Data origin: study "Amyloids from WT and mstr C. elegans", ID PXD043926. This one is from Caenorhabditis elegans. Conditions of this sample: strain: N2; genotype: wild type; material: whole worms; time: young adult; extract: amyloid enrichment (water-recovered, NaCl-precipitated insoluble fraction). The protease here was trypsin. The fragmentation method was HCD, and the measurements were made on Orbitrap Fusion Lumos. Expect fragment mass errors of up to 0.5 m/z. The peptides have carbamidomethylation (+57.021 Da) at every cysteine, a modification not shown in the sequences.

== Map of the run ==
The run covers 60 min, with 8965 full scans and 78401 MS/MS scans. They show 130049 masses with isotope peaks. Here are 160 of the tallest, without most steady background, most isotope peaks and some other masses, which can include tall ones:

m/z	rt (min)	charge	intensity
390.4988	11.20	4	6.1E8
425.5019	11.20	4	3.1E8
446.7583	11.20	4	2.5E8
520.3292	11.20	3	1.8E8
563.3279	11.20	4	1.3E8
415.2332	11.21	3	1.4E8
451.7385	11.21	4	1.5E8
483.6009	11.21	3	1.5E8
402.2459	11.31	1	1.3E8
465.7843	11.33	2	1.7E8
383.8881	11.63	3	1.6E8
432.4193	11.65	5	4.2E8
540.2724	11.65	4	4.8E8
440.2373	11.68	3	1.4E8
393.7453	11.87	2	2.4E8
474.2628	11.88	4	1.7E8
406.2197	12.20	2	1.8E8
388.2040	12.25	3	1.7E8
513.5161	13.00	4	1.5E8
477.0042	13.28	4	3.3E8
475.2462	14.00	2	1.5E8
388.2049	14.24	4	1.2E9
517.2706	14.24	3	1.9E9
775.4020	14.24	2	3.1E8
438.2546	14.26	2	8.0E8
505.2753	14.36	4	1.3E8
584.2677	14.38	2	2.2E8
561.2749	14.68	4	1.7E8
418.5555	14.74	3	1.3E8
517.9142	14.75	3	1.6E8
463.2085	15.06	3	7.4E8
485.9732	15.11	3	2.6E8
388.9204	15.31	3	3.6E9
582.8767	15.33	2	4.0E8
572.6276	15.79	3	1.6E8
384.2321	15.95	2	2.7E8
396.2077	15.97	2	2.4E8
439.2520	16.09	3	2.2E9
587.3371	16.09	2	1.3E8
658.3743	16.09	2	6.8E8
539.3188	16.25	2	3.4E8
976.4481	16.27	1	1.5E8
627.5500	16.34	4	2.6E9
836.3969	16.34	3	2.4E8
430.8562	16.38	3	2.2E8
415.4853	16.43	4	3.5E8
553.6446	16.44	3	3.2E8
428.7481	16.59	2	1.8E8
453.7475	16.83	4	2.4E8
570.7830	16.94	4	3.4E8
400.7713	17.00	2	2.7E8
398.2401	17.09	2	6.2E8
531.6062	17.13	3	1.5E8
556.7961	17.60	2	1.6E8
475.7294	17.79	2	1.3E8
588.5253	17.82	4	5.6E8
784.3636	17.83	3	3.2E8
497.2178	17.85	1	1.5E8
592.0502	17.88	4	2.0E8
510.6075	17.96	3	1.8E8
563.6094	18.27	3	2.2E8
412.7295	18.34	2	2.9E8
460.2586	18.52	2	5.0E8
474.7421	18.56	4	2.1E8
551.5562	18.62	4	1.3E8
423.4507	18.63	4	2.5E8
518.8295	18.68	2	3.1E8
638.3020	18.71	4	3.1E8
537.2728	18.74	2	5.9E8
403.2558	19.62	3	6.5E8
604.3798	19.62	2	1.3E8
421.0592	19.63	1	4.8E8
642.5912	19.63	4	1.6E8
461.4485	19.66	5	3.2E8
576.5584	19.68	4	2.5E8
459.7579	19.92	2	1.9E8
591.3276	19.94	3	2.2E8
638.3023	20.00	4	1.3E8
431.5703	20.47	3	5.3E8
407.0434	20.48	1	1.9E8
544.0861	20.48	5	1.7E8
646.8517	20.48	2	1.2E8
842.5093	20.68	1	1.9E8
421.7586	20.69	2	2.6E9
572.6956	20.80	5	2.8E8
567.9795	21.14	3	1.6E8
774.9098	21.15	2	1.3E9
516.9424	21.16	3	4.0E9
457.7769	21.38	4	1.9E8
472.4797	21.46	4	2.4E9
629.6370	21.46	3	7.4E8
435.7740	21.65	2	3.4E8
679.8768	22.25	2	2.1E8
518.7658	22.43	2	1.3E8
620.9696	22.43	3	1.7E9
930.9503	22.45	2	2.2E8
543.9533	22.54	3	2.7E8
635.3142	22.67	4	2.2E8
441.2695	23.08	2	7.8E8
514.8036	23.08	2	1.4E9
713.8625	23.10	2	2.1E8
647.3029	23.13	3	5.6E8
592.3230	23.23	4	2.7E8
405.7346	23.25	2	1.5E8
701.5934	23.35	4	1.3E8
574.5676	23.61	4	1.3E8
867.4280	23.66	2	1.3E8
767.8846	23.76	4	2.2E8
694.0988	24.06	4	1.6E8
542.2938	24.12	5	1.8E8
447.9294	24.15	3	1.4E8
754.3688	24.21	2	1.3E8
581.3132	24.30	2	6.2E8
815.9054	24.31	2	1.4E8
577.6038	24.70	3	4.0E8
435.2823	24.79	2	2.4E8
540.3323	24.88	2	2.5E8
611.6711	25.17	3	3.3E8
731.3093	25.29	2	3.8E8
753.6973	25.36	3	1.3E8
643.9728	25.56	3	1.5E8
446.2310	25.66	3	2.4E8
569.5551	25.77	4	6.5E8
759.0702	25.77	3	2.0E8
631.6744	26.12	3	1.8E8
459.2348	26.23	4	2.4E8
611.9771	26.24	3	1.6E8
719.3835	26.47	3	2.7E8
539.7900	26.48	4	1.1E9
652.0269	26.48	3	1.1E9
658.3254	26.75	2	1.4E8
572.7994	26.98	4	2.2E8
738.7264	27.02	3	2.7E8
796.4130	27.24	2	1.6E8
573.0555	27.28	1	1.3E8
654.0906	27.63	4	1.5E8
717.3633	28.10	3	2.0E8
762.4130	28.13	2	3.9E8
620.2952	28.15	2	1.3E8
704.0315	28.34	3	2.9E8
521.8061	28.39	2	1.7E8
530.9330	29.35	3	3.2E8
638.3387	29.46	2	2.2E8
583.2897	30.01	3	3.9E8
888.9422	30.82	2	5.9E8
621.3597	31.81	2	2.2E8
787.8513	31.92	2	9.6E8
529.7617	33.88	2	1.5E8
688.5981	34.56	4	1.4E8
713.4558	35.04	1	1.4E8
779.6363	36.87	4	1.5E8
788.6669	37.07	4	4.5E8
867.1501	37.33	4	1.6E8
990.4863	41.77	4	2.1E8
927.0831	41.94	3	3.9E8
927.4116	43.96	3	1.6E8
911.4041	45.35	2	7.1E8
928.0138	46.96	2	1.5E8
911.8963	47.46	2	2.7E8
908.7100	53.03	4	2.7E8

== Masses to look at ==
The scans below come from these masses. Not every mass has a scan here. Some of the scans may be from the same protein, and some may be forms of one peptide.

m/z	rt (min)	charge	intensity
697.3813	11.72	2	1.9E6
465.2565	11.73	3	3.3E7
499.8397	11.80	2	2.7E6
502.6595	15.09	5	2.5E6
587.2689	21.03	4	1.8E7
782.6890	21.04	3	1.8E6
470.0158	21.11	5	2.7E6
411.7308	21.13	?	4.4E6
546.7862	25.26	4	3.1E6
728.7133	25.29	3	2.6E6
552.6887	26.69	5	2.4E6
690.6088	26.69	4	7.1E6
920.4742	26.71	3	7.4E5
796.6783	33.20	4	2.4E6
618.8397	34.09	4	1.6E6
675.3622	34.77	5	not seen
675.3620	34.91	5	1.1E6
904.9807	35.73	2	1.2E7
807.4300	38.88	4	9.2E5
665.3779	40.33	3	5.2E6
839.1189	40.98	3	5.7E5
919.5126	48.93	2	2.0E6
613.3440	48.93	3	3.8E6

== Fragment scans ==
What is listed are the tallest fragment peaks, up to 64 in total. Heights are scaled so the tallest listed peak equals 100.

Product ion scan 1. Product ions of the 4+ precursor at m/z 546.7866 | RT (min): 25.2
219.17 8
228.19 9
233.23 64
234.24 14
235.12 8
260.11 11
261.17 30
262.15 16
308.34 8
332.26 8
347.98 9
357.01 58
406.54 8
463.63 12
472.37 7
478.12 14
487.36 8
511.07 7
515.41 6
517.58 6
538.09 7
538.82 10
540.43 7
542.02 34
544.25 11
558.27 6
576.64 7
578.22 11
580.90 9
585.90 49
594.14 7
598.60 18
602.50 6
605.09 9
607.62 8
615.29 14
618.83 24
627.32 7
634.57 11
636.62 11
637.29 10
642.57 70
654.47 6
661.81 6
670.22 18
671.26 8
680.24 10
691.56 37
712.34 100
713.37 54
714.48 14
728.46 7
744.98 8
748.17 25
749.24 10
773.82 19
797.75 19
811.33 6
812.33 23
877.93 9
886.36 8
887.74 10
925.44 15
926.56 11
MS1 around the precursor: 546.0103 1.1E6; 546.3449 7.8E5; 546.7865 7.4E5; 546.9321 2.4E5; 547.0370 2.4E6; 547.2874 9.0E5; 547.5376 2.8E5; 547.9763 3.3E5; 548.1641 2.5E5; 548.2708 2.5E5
Marked peaks:
- 262.15: y2
- 478.12: y4
- 615.29: y5
- 308.34: y5(2+)
- 712.34: y6
- 357.01: y6(2+)
- 811.33: y7
- 925.44: y8
- 634.57: y12(2+)
- 748.17: y15(2+)
- 877.93: y17(2+)
- 261.17: b2
- 332.26: b3
- 233.23: a2
- 713.37: y6 isotope
- 926.56: y8 isotope
Assignment: IFAVMKGVADGGINVPHSESR
Probability correct: 99%
Not ruled out: none

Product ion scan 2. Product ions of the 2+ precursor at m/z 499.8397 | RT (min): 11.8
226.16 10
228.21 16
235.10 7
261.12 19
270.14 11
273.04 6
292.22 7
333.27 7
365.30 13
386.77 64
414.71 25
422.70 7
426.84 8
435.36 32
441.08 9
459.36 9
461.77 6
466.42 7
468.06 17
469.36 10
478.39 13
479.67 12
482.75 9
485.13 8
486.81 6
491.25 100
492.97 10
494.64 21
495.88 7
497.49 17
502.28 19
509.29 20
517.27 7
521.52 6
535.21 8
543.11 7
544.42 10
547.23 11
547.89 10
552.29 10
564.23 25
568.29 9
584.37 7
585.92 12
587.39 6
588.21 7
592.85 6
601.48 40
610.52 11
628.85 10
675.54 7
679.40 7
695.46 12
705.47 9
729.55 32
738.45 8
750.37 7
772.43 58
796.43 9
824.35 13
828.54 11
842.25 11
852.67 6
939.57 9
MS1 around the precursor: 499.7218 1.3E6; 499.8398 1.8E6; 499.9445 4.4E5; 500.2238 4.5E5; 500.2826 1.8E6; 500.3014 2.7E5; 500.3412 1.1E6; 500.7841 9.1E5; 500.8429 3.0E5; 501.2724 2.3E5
Marked peaks:
- 261.12: y2
- 502.28: y4
- 601.48: y5
- 729.55: y6
- 365.30: y6(2+)
- 828.54: y7
- 270.14: b3
- 497.49: b5
- 610.52: b6
- 738.45: b7
- 852.67: b8
- 584.37: y5-NH3
- 491.25: precursor-H2O(2+)
Assignment: GLVKVIKNK
Probability correct: 99%
Not ruled out: none

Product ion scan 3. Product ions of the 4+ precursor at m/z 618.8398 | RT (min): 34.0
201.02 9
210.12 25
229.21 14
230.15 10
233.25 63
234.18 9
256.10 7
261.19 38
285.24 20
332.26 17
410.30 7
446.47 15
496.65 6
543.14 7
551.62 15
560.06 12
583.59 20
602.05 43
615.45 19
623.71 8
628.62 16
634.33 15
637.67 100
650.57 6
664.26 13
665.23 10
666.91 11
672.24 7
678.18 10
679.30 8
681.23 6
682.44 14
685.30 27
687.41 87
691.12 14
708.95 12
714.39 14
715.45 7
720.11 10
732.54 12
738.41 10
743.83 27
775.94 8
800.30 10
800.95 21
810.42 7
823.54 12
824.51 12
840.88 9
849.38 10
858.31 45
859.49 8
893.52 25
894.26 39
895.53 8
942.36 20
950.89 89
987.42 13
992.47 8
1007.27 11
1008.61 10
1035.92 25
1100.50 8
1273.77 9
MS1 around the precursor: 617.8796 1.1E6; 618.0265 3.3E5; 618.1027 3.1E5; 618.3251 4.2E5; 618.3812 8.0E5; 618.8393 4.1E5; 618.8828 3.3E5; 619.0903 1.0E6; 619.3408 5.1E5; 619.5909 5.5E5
Marked peaks:
- 446.47: y4
- 682.44: y6
- 810.42: y7
- 602.05: y10(2+)
- 1273.77: y11
- 637.67: y11(2+)
- 743.83: y13(2+)
- 800.95: y14(2+)
- 858.31: y15(2+)
- 893.52: y16(2+)
- 950.89: y17(2+)
- 634.33: y17(3+)
- 1007.27: y18(2+)
- 1035.92: y19(2+)
- 738.41: y21(3+)
- 775.94: y22(3+)
- 261.19: b2
- 332.26: b3
- 687.41: b7
- 987.42: b10
- 1100.50: b11
- 233.25: a2
Assignment: FLAAGLNADNLVATYQKVHSAIR
Probability correct: 99%
Not ruled out: none

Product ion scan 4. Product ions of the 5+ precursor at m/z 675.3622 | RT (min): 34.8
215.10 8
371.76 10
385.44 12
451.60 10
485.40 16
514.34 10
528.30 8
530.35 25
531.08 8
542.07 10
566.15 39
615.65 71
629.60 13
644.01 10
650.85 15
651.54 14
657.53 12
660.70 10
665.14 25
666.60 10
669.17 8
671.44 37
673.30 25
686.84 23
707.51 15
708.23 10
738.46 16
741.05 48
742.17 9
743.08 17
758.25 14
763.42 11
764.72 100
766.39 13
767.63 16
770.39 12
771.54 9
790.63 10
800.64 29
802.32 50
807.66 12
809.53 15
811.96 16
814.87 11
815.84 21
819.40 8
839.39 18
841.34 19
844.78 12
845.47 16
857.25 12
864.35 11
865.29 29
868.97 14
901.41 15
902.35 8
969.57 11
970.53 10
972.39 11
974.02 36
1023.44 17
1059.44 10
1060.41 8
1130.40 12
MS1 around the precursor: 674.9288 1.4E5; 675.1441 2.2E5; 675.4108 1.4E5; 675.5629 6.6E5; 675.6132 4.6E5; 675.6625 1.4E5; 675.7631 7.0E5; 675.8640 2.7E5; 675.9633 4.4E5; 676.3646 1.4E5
Marked peaks:
- 385.44: y3
- 514.34: y4
- 738.46: y6
- 901.41: y7
- 972.39: y8
- 1059.44: y9
- 530.35: y9(2+)
- 1130.40: y10
- 566.15: y10(2+)
- 615.65: y11(2+)
- 800.64: y15(2+)
- 865.29: y16(2+)
- 741.05: y20(3+)
- 764.72: y21(3+)
- 802.32: y22(3+)
- 215.10: b2
- 671.44: b6
- 770.39: b7
- 841.34: b8
- 969.57: b9
- 485.40: b9(2+)
- 542.07: b10(2+)
- 1023.44: b19(2+)
- 651.54: y5 or y18-H2O(3+)
- 902.35: y7 isotope
- 1060.41: y9 isotope
Assignment: ITNKDVVAQLAYSKIEGDVVVASAYSHELPR
Probability correct: 99%
Not ruled out: none

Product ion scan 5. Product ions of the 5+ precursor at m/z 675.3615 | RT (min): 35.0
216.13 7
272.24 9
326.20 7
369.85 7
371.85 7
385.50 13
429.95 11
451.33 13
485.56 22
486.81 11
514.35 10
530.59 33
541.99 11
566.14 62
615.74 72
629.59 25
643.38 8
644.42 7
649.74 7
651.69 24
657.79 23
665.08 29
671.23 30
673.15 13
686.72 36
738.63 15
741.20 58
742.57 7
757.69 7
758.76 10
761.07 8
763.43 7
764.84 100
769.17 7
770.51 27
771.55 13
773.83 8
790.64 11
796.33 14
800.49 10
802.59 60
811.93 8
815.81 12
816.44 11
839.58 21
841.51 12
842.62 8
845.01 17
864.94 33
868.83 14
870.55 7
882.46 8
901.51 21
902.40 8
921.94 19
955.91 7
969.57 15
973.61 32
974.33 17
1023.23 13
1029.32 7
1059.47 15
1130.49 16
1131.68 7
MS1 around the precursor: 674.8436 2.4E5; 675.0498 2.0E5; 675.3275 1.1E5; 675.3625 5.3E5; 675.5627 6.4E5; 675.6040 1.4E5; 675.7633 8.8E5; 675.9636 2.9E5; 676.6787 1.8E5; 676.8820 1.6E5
The same precursor as scan 4 and at about the same time. Recurring here: scan 4's y10, y10(2+), y11(2+), y15(2+), y16(2+), y20(3+), y21(3+) and y22(3+).
Marked peaks:
- 272.24: y2
- 514.35: y4
- 326.20: y5(2+)
- 738.63: y6
- 369.85: y6(2+)
- 901.51: y7
- 451.33: y7(2+)
- 486.81: y8(2+)
- 1059.47: y9
- 530.59: y9(2+)
- 1130.49: y10
- 566.14: y10(2+)
- 615.74: y11(2+)
- 665.08: y12(2+)
- 800.49: y15(2+)
- 864.94: y16(2+)
- 921.94: y17(2+)
- 1029.32: y19(2+)
- 686.72: y19(3+)
- 741.20: y20(3+)
- 764.84: y21(3+)
- 802.59: y22(3+)
- 845.01: y23(3+)
- 868.83: y24(3+)
- 671.23: b6
- 770.51: b7
- 841.51: b8
- 969.57: b9
- 485.56: b9(2+)
- 541.99: b10(2+)
- 973.61: b18(2+)
- 1023.23: b19(2+)
- 771.55: b7 isotope
- 842.62: b8 isotope
- 902.40: y7 isotope
- 1131.68: y10 isotope
Assignment: ITNKDVVAQLAYSKIEGDVVVASAYSHELPR
Probability correct: 99%
Not ruled out: none

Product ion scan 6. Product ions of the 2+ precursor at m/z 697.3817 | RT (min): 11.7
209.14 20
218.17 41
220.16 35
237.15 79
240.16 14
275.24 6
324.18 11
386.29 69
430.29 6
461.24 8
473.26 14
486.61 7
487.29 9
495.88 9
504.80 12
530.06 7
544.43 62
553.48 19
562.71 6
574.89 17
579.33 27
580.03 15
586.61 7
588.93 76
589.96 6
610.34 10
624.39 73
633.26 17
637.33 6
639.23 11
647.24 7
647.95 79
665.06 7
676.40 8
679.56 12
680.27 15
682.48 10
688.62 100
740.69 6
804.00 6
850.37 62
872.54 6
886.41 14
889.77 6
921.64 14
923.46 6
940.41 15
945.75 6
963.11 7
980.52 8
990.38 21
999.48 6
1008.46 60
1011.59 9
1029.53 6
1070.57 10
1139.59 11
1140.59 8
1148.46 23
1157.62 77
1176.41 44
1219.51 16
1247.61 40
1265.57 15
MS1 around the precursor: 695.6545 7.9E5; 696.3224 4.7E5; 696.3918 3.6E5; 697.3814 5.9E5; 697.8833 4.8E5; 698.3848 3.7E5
Marked peaks:
- 218.17: y2
- 386.29: y4
- 473.26: y5
- 544.43: y6
- 886.41: y9
- 999.48: y10
- 1070.57: y11
- 1157.62: y12
- 579.33: y12(2+)
- 647.95: y13(2+)
- 237.15: b2
- 324.18: b3
- 850.37: b8
- 921.64: b9
- 461.24: b9(2+)
- 1008.46: b10
- 504.80: b10(2+)
- 553.48: b11(2+)
- 1176.41: b12
- 588.93: b12(2+)
- 1247.61: b13
- 624.39: b13(2+)
- 1139.59: y12-H2O
- 647.24: b6-NH3
- 990.38: b10-H2O
- 209.14: a2
- 980.52: a10
- 688.62: precursor-H2O(2+)
Assignment: VHSAIRADASPAAK
Probability correct: 99%
Not ruled out: none

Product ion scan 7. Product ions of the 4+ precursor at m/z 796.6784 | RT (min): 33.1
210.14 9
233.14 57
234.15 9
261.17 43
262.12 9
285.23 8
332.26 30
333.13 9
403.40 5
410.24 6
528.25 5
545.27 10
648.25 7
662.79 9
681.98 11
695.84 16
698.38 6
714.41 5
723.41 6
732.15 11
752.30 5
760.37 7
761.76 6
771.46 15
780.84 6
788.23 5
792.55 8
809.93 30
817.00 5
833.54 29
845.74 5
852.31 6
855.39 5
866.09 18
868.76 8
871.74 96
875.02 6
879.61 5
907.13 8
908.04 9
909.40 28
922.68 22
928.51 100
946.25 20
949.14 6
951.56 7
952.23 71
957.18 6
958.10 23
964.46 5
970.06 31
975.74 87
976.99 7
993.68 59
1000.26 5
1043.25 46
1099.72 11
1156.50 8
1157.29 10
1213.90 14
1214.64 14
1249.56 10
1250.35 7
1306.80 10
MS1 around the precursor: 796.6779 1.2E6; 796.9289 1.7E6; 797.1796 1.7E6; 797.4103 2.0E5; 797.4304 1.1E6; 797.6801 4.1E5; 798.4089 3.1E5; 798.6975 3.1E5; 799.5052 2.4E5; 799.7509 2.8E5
Against scan 3, this peptide measures about 711.35 Da heavier. Shared peaks include scan 3's b2 and b3. Shifted by that mass, divided by the ion's charge: that scan's y15(2+) to 1213.90 (y23(2+) here), y16(2+) to 1249.56 (y24(2+) here).
Marked peaks:
- 761.76: y15(2+)
- 907.13: y17(2+)
- 662.79: y19(3+)
- 771.46: y22(3+)
- 1213.90: y23(2+)
- 1249.56: y24(2+)
- 833.54: y24(3+)
- 951.56: y28(3+)
- 261.17: b2
- 332.26: b3
- 403.40: b4
- 855.39: b9-H2O
- 233.14: a2
- 545.27: a6 or y16-NH3(3+)
Assignment: FLAAGLNADNLVATYQKVHSAIRADASPAAK
Probability correct: 65%
Not ruled out: none

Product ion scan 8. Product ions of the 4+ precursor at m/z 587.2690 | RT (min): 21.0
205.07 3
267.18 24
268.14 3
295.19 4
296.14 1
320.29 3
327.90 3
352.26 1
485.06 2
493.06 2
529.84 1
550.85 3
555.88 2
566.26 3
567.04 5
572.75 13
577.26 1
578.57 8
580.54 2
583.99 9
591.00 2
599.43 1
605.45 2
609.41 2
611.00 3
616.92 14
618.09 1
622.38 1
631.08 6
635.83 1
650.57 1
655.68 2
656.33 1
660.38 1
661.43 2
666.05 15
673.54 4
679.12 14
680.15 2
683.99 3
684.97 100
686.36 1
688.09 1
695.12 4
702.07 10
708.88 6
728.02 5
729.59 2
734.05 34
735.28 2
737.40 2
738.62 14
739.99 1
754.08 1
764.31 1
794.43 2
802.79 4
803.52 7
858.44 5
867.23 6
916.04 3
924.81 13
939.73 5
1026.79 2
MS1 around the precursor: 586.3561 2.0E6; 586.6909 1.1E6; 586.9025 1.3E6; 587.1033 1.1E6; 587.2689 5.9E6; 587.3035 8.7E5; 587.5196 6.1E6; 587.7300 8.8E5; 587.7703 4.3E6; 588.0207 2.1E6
Marked peaks:
- 327.90: y5(2+)
- 631.08: y10(2+)
- 695.12: y11(2+)
- 738.62: y12(2+)
- 802.79: y13(2+)
- 867.23: y14(2+)
- 578.57: y14(3+)
- 924.81: y15(2+)
- 616.92: y15(3+)
- 666.05: y16(3+)
- 684.97: y17(3+)
- 734.05: y18(3+)
- 295.19: b2
- 267.18: a2
Assignment: FFGFDQESKEYNAEAHRDR
Probability correct: 99%
Not ruled out: none

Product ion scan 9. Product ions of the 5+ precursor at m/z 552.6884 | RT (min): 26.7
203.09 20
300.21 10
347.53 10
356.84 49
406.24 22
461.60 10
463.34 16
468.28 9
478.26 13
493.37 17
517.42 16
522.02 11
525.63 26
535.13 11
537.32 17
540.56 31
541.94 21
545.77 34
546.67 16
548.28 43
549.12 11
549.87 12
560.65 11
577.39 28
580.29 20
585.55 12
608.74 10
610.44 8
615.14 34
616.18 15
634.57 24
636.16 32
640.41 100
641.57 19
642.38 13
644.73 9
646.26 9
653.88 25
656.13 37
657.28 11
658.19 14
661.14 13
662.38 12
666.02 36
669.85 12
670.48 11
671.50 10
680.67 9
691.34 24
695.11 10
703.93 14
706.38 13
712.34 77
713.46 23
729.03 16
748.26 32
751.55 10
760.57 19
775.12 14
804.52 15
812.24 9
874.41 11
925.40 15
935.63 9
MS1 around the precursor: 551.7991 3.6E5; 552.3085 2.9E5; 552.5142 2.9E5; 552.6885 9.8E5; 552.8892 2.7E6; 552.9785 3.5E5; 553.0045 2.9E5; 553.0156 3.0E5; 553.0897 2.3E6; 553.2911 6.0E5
Against scan 1, this peptide measures about 575.29 Da heavier. Recurring here: that scan's y4, y5, y6, y6(2+), y8 and y15(2+).
Marked peaks:
- 478.26: y4
- 615.14: y5
- 712.34: y6
- 356.84: y6(2+)
- 925.40: y8
- 669.85: y13(2+)
- 748.26: y15(2+)
- 812.24: y16(2+)
- 203.09: b2
- 804.52: b16(2+)
- 548.28: y10(2+) or a6
- 616.18: y5 isotope
- 713.46: y6 isotope
Assignment: TTTGSKIFAVMKGVADGGINVPHSESR
Probability correct: 99%
Not ruled out: none

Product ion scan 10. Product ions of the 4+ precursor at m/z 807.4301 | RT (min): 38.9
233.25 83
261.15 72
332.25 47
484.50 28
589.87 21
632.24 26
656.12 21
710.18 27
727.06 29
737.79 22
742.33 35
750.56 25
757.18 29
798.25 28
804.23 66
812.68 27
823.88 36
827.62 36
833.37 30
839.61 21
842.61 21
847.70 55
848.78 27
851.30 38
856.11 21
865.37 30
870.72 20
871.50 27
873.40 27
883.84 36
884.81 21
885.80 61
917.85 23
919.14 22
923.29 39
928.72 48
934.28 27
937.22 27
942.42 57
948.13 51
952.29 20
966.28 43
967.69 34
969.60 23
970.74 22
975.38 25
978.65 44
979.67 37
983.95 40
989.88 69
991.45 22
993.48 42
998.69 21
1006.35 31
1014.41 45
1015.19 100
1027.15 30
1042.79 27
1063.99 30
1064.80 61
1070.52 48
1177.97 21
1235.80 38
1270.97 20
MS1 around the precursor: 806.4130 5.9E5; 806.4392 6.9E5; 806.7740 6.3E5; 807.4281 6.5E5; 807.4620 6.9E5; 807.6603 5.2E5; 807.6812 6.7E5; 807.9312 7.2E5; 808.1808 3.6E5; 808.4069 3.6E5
Marked peaks:
- 1070.52: y11
- 928.72: y17(2+)
- 1014.41: y19(2+)
- 1063.99: y20(2+)
- 1177.97: y22(2+)
- 823.88: y23(3+)
- 1270.97: y24(2+)
- 885.80: y25(3+)
- 923.29: y26(3+)
- 942.42: y27(3+)
- 989.88: y29(3+)
- 261.15: b2
- 332.25: b3
- 873.40: b9
- 833.37: b23(3+)
- 919.14: b26(3+)
- 948.13: b27(3+)
- 233.25: a2
Assignment: FLAAGLNADNLVATYQK[Carbamyl]VHSAIRADASPAAK
Probability correct: 30%
Not ruled out: none

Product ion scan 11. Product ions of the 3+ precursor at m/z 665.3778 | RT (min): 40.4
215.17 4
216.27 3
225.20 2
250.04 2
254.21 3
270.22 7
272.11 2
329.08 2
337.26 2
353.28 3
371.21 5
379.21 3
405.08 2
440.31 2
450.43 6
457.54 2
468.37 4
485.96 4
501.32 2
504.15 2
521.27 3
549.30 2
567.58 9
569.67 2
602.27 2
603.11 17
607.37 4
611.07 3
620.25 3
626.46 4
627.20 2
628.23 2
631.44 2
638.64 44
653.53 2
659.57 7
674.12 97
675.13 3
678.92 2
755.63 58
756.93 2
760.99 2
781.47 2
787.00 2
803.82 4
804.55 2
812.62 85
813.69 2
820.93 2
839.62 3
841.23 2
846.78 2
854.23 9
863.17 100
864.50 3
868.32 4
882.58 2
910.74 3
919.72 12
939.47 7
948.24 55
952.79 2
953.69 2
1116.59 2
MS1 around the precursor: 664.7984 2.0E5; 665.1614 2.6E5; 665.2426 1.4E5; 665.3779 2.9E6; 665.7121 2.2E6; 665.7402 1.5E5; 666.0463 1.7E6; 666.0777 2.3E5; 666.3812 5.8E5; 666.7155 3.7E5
Marked peaks:
- 450.43: y8(2+)
- 485.96: y9(2+)
- 567.58: y10(2+)
- 603.11: y11(2+)
- 638.64: y12(2+)
- 674.12: y13(2+)
- 755.63: y14(2+)
- 812.62: y15(2+)
- 863.17: y16(2+)
- 919.72: y17(2+)
- 948.24: y18(2+)
- 270.22: b3
- 371.21: b4
- 781.47: y7-NH3
- 882.58: y8-NH3
- 854.23: y16-H2O(2+)
- 353.28: b4-H2O
Assignment: VGLTNYAAAYATGLLLARR
Probability correct: 99%
Not ruled out: none

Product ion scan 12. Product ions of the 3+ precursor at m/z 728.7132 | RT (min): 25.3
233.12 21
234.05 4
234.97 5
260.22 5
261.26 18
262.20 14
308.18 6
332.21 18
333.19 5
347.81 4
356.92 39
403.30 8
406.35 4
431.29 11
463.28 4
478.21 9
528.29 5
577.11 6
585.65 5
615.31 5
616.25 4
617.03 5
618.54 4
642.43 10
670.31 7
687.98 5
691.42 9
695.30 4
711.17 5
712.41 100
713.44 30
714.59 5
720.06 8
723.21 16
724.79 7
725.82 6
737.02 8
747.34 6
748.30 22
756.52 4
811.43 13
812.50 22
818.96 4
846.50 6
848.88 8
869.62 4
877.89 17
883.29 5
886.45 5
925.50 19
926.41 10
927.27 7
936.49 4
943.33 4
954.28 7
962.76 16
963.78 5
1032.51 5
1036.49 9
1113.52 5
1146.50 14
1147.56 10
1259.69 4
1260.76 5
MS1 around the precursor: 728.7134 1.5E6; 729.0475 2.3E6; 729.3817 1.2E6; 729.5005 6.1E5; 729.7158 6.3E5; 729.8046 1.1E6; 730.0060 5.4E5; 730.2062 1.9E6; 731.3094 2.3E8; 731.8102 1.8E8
Same neutral mass as scan 1, at another charge and at about the same time. Shared peaks include that scan's y5, y5(2+), y6, y6(2+), y7, y8, y15(2+) and y17(2+).
Marked peaks:
- 262.20: y2
- 478.21: y4
- 615.31: y5
- 308.18: y5(2+)
- 712.41: y6
- 356.92: y6(2+)
- 811.43: y7
- 406.35: y7(2+)
- 925.50: y8
- 463.28: y8(2+)
- 748.30: y15(2+)
- 877.89: y17(2+)
- 962.76: y19(2+)
- 1036.49: y20(2+)
- 691.42: y20(3+)
- 261.26: b2
- 332.21: b3
- 431.29: b4
- 846.50: b8
- 1032.51: b10
- 1146.50: b12
- 1259.69: b13
- 737.02: b15(2+)
- 695.30: y6-NH3
- 233.12: a2
- 403.30: a4
- 713.44: y6 isotope
- 926.41: y8 isotope
- 1147.56: b12 isotope
Assignment: IFAVMKGVADGGINVPHSESR
Probability correct: 99%
Not ruled out: none

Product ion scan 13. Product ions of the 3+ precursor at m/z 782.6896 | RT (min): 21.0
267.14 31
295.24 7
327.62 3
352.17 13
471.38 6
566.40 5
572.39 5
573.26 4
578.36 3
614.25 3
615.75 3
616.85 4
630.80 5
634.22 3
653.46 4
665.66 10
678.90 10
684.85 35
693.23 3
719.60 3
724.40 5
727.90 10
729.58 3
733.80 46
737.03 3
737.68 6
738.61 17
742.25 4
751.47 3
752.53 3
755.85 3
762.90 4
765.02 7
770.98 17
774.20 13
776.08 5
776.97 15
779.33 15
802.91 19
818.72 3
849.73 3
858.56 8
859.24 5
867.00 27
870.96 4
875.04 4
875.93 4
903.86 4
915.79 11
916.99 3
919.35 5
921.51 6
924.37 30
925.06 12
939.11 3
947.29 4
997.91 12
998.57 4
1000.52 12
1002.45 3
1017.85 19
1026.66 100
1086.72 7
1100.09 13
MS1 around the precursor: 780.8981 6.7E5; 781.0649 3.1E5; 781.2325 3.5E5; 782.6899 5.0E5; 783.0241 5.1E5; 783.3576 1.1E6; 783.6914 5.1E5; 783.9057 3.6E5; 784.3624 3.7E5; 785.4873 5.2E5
The same neutral mass as scan 8, in a different charge state and at about the same time. Shared peaks include scan 8's b2, y12(2+), y13(2+), y14(2+), y15(2+), y16(3+), y17(3+) and y18(3+).
Marked peaks:
- 738.61: y12(2+)
- 802.91: y13(2+)
- 867.00: y14(2+)
- 924.37: y15(2+)
- 997.91: y16(2+)
- 665.66: y16(3+)
- 1026.66: y17(2+)
- 684.85: y17(3+)
- 1100.09: y18(2+)
- 733.80: y18(3+)
- 295.24: b2
- 352.17: b3
- 614.25: b5
- 742.25: b6
- 724.40: b6-H2O
- 267.14: a2
- 776.97: precursor-H2O(3+)
Assignment: FFGFDQESKEYNAEAHRDR
Probability correct: 99%
Not ruled out: none

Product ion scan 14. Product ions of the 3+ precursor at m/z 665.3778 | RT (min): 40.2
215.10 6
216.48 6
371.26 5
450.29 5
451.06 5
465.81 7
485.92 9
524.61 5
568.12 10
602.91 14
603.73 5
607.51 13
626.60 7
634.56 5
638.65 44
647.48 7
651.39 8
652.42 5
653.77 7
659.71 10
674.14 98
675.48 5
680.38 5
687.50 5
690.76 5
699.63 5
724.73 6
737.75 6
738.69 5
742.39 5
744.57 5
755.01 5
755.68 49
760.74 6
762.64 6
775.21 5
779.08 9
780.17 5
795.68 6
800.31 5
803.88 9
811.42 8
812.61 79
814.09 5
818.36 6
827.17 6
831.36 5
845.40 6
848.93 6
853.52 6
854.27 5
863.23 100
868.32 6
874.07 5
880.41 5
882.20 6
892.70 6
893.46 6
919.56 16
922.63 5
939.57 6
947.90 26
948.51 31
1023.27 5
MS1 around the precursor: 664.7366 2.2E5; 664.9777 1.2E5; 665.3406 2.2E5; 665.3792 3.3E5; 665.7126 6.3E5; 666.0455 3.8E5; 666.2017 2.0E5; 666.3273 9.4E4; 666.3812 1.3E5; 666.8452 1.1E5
The same precursor as scan 11 and at about the same time. Recurring here: scan 11's y11(2+), y12(2+), y13(2+), y14(2+), y15(2+), y16(2+), y17(2+) and y18(2+).
Marked peaks:
- 485.92: y9(2+)
- 602.91: y11(2+)
- 638.65: y12(2+)
- 674.14: y13(2+)
- 755.68: y14(2+)
- 812.61: y15(2+)
- 863.23: y16(2+)
- 919.56: y17(2+)
- 948.51: y18(2+)
- 803.88: y15-H2O(2+) or y15-NH3(2+)
- 659.71: precursor-H2O(3+)
Assignment: VGLTNYAAAYATGLLLARR
Probability correct: 99%
Not ruled out: none

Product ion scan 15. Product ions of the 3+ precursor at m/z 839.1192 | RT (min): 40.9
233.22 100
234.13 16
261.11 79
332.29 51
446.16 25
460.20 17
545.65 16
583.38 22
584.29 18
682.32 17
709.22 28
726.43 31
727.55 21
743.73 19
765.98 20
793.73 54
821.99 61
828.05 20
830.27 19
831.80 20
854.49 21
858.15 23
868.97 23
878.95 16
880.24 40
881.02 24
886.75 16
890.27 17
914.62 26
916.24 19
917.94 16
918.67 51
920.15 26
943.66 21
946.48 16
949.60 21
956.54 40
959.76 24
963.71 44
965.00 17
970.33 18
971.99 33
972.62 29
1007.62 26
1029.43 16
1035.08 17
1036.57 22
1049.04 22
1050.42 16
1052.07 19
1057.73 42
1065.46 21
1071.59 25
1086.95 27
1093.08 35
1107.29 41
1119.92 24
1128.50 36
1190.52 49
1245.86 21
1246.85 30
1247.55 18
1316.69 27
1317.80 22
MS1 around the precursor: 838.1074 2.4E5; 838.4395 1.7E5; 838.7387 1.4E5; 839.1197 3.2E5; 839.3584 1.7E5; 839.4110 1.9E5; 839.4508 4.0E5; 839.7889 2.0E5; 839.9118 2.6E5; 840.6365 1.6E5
Against scan 3, the neutral mass is about 43.01 Da heavier. Shared peaks include that scan's b2, b3, y4 and y6. Shifted by that mass, divided by the ion's charge: that scan's y11 to 1316.69, y14(2+) to 821.99, y17(2+) to 971.99.
Marked peaks:
- 446.16: y4
- 583.38: y5
- 682.32: y6
- 1245.86: y10
- 1316.69: y11
- 821.99: y14(2+)
- 971.99: y17(2+)
- 1093.08: y20(2+)
- 1128.50: y21(2+)
- 261.11: b2
- 332.29: b3
- 460.20: b5
- 831.80: b16(2+)
- 917.94: b17(2+)
- 233.22: a2
- 1317.80: y11 isotope
Assignment: FLAAGLNADNLVATYQK[Carbamyl]VHSAIR
Probability correct: 80%
Not ruled out: none

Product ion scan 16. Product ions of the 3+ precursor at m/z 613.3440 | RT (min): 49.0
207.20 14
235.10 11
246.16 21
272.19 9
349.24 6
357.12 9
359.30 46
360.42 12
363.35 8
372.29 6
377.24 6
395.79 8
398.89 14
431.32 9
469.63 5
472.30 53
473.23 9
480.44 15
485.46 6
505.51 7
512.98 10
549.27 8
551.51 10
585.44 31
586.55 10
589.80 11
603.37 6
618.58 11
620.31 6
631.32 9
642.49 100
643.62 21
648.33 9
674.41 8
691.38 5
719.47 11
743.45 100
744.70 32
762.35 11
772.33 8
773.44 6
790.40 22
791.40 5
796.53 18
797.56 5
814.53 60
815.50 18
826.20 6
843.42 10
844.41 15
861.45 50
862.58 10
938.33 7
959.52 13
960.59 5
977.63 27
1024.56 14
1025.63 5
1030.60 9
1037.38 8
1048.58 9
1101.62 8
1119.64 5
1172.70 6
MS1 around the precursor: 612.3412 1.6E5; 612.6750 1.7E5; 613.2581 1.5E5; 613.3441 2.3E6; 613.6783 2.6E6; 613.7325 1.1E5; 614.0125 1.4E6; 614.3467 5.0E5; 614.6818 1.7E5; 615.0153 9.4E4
Marked peaks:
- 246.16: y2
- 359.30: y3
- 472.30: y4
- 585.44: y5
- 642.49: y6
- 743.45: y7
- 372.29: y7(2+)
- 814.53: y8
- 977.63: y9
- 1048.58: y10
- 1119.64: y11
- 648.33: b6
- 719.47: b7
- 790.40: b8
- 395.79: b8(2+)
- 861.45: b9
- 431.32: b9(2+)
- 1024.56: b10
- 512.98: b10(2+)
- 796.53: y8-H2O
- 480.44: y9-H2O(2+)
- 1030.60: y10-H2O
- 1101.62: y11-H2O
- 551.51: y11-H2O(2+)
- 1172.70: y12-H2O
- 631.32: b6-NH3
- 772.33: b8-H2O
- 843.42: b9-H2O
- 844.41: b9-NH3
- 589.80: b12-H2O(2+)
- 691.38: a7
- 360.42: y3 isotope
- 473.23: y4 isotope
- 586.55: y5 isotope
- 643.62: y6 isotope
- 791.40: b8 isotope
- 815.50: y8 isotope
- 862.58: b9 isotope
- 1025.63: b10 isotope
Assignment: VGLTNYAAAYATGLLLAR
Probability correct: 99%
Not ruled out: none

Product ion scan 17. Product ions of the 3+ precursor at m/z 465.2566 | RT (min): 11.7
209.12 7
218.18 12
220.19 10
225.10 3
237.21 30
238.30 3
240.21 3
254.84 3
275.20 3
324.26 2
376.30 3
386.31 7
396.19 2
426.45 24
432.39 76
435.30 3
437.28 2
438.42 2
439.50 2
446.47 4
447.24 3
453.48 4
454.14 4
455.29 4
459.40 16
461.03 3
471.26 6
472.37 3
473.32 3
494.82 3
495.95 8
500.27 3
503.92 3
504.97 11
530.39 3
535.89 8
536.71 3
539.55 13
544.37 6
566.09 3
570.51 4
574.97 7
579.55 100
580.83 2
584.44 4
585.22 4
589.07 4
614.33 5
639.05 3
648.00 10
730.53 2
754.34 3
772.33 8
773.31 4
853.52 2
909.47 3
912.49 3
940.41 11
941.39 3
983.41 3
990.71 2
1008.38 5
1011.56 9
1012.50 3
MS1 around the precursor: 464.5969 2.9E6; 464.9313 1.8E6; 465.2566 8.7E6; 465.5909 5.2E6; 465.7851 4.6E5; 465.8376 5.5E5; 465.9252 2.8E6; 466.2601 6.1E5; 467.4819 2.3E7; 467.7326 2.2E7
Same neutral mass as scan 6, in a different charge state and at about the same time. The peaks in common include that scan's b3, b10(2+), y2, y4, y5, y6, y12(2+) and y13(2+).
Marked peaks:
- 218.18: y2
- 386.31: y4
- 473.32: y5
- 544.37: y6
- 730.53: y8
- 535.89: y11(2+)
- 579.55: y12(2+)
- 648.00: y13(2+)
- 432.39: y13(3+)
- 237.21: b2
- 324.26: b3
- 504.97: b10(2+)
- 220.19: b2-NH3
- 495.95: b10-H2O(2+)
- 459.40: precursor-H2O(3+)
Assignment: VHSAIRADASPAAK
Probability correct: 99%
Not ruled out: none

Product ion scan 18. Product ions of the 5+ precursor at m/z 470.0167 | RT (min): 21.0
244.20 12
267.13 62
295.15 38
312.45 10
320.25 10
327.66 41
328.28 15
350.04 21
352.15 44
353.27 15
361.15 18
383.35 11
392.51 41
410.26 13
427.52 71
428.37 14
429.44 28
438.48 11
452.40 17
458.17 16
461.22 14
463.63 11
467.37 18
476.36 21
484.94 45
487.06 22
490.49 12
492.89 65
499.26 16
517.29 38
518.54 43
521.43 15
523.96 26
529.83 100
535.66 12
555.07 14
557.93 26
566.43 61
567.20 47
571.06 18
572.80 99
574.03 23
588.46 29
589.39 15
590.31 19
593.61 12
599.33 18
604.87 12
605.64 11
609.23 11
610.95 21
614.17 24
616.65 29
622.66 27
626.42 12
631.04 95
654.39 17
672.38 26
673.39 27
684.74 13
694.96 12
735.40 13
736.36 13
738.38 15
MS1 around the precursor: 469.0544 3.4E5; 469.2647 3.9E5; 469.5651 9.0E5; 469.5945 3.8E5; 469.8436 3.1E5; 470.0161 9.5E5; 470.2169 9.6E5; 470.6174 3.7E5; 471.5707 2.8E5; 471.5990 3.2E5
Same neutral mass as scan 13, at another charge and at about the same time. Shared peaks include that scan's b2, b3 and b5.
Marked peaks:
- 654.39: y5
- 484.94: y8(2+)
- 566.43: y9(2+)
- 631.04: y10(2+)
- 694.96: y11(2+)
- 492.89: y12(3+)
- 295.15: b2
- 352.15: b3
- 499.26: b4
- 614.17: b5
- 267.13: a2
- 353.27: b3 isotope
Assignment: FFGFDQESKEYNAEAHRDR
Probability correct: 99%
Not ruled out: none

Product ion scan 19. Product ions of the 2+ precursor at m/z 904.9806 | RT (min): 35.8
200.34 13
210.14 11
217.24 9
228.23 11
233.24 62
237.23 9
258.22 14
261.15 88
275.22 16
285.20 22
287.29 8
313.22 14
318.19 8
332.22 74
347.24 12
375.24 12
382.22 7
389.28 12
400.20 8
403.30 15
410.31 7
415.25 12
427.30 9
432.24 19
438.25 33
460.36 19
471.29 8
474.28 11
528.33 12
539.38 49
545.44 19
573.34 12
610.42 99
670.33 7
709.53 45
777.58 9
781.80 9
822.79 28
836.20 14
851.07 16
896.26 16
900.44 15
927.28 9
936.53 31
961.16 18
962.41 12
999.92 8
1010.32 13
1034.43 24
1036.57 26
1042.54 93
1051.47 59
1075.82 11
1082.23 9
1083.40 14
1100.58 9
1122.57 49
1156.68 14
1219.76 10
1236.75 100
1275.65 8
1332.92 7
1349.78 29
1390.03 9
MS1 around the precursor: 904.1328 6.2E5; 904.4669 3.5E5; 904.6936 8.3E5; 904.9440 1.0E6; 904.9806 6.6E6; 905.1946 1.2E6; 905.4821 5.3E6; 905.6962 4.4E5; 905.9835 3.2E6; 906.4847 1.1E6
Against scan 3, the neutral mass is about 663.38 Da lighter. The peaks in common include scan 3's b2, b3 and b11. Moved by the same mass: that scan's y11 to 610.42 (y5 here).
Marked peaks:
- 275.22: y2
- 438.25: y3
- 539.38: y4
- 610.42: y5
- 709.53: y6
- 936.53: y8
- 1051.47: y9
- 1122.57: y10
- 1236.75: y11
- 1349.78: y12
- 261.15: b2
- 332.22: b3
- 403.30: b4
- 460.36: b5
- 573.34: b6
- 1100.58: b11
- 258.22: y2-NH3
- 1332.92: y12-NH3
- 670.33: b7-NH3
- 233.24: a2
- 375.24: a4
- 432.24: a5
- 545.44: a6
- 896.26: precursor-H2O(2+)
Assignment: FLAAGLNADNLVATYQK
Probability correct: 99%
Not ruled out: none

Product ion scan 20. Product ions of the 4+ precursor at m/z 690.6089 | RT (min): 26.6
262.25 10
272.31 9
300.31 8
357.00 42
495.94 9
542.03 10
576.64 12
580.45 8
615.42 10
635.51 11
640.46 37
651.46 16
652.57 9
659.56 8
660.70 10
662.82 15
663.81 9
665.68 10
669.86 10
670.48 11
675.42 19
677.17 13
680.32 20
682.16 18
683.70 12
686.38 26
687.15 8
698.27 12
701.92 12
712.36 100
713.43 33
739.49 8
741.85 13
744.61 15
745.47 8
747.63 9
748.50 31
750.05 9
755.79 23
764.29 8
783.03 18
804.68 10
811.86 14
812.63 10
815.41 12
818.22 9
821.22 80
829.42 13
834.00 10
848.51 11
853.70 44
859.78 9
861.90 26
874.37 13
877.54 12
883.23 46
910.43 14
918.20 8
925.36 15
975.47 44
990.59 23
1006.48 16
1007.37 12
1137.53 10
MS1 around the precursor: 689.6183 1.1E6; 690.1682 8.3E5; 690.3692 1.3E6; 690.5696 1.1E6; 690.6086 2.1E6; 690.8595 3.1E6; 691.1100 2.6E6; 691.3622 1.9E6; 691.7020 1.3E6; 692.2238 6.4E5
The same neutral mass as scan 9, at another charge and at about the same time. Recurring here: scan 9's b16(2+), y5, y6, y6(2+), y8, y13(2+) and y16(2+).
Marked peaks:
- 262.25: y2
- 615.42: y5
- 712.36: y6
- 357.00: y6(2+)
- 925.36: y8
- 669.86: y13(2+)
- 811.86: y16(2+)
- 877.54: y17(2+)
- 1006.48: b10
- 1137.53: b11
- 804.68: b16(2+)
- 975.47: b20(2+)
- 918.20: b19(2+) or y18-H2O(2+)
- 686.38: precursor-H2O(4+)
- 713.43: y6 isotope
- 1007.37: b10 isotope
Assignment: TTTGSKIFAVMKGVADGGINVPHSESR
Probability correct: 90%
Not ruled out: none

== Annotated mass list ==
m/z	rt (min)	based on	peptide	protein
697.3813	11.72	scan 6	VHSAIRADASPAAK	rpl-5
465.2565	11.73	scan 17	VHSAIRADASPAAK	rpl-5
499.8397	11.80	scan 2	GLVKVIKNK	rpl-5
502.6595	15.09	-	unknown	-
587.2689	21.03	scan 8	FFGFDQESKEYNAEAHRDR	rpl-5
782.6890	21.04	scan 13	FFGFDQESKEYNAEAHRDR	rpl-5
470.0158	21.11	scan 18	FFGFDQESKEYNAEAHRDR	rpl-5
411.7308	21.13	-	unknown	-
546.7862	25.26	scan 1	IFAVMKGVADGGINVPHSESR	rpl-5
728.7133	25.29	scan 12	IFAVMKGVADGGINVPHSESR	rpl-5
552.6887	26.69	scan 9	TTTGSKIFAVMKGVADGGINVPHSESR	rpl-5
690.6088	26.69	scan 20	TTTGSKIFAVMKGVADGGINVPHSESR	rpl-5
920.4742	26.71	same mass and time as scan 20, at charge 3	TTTGSKIFAVMKGVADGGINVPHSESR	rpl-5
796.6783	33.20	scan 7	FLAAGLNADNLVATYQKVHSAIRADASPAAK (uncertain)	rpl-5, if the peptide is right
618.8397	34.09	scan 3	FLAAGLNADNLVATYQKVHSAIR	rpl-5
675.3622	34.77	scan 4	ITNKDVVAQLAYSKIEGDVVVASAYSHELPR	rpl-5
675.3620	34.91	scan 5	ITNKDVVAQLAYSKIEGDVVVASAYSHELPR	rpl-5
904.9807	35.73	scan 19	FLAAGLNADNLVATYQK	rpl-5
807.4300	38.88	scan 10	FLAAGLNADNLVATYQK[Carbamyl]VHSAIRADASPAAK (only a guess)	rpl-5, if the peptide is right
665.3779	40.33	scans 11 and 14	VGLTNYAAAYATGLLLARR	rpl-5
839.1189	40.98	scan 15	FLAAGLNADNLVATYQK[Carbamyl]VHSAIR (uncertain)	rpl-5, if the peptide is right
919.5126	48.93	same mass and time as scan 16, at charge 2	VGLTNYAAAYATGLLLAR	rpl-5
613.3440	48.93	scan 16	VGLTNYAAAYATGLLLAR	rpl-5

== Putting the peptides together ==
- Scans 1, 2, 3, 4, 5, 6, 8, 9, 11, 12, 13, 14, 16, 17, 18, 19 and 20: 10 peptides of Large ribosomal subunit protein uL18 (rpl-5, P49405). These scans cover residues 2-10, 55-85, 90-108, 152-197 and 225-255 of its 293 residues. Scans 7, 10 and 15 may belong here too.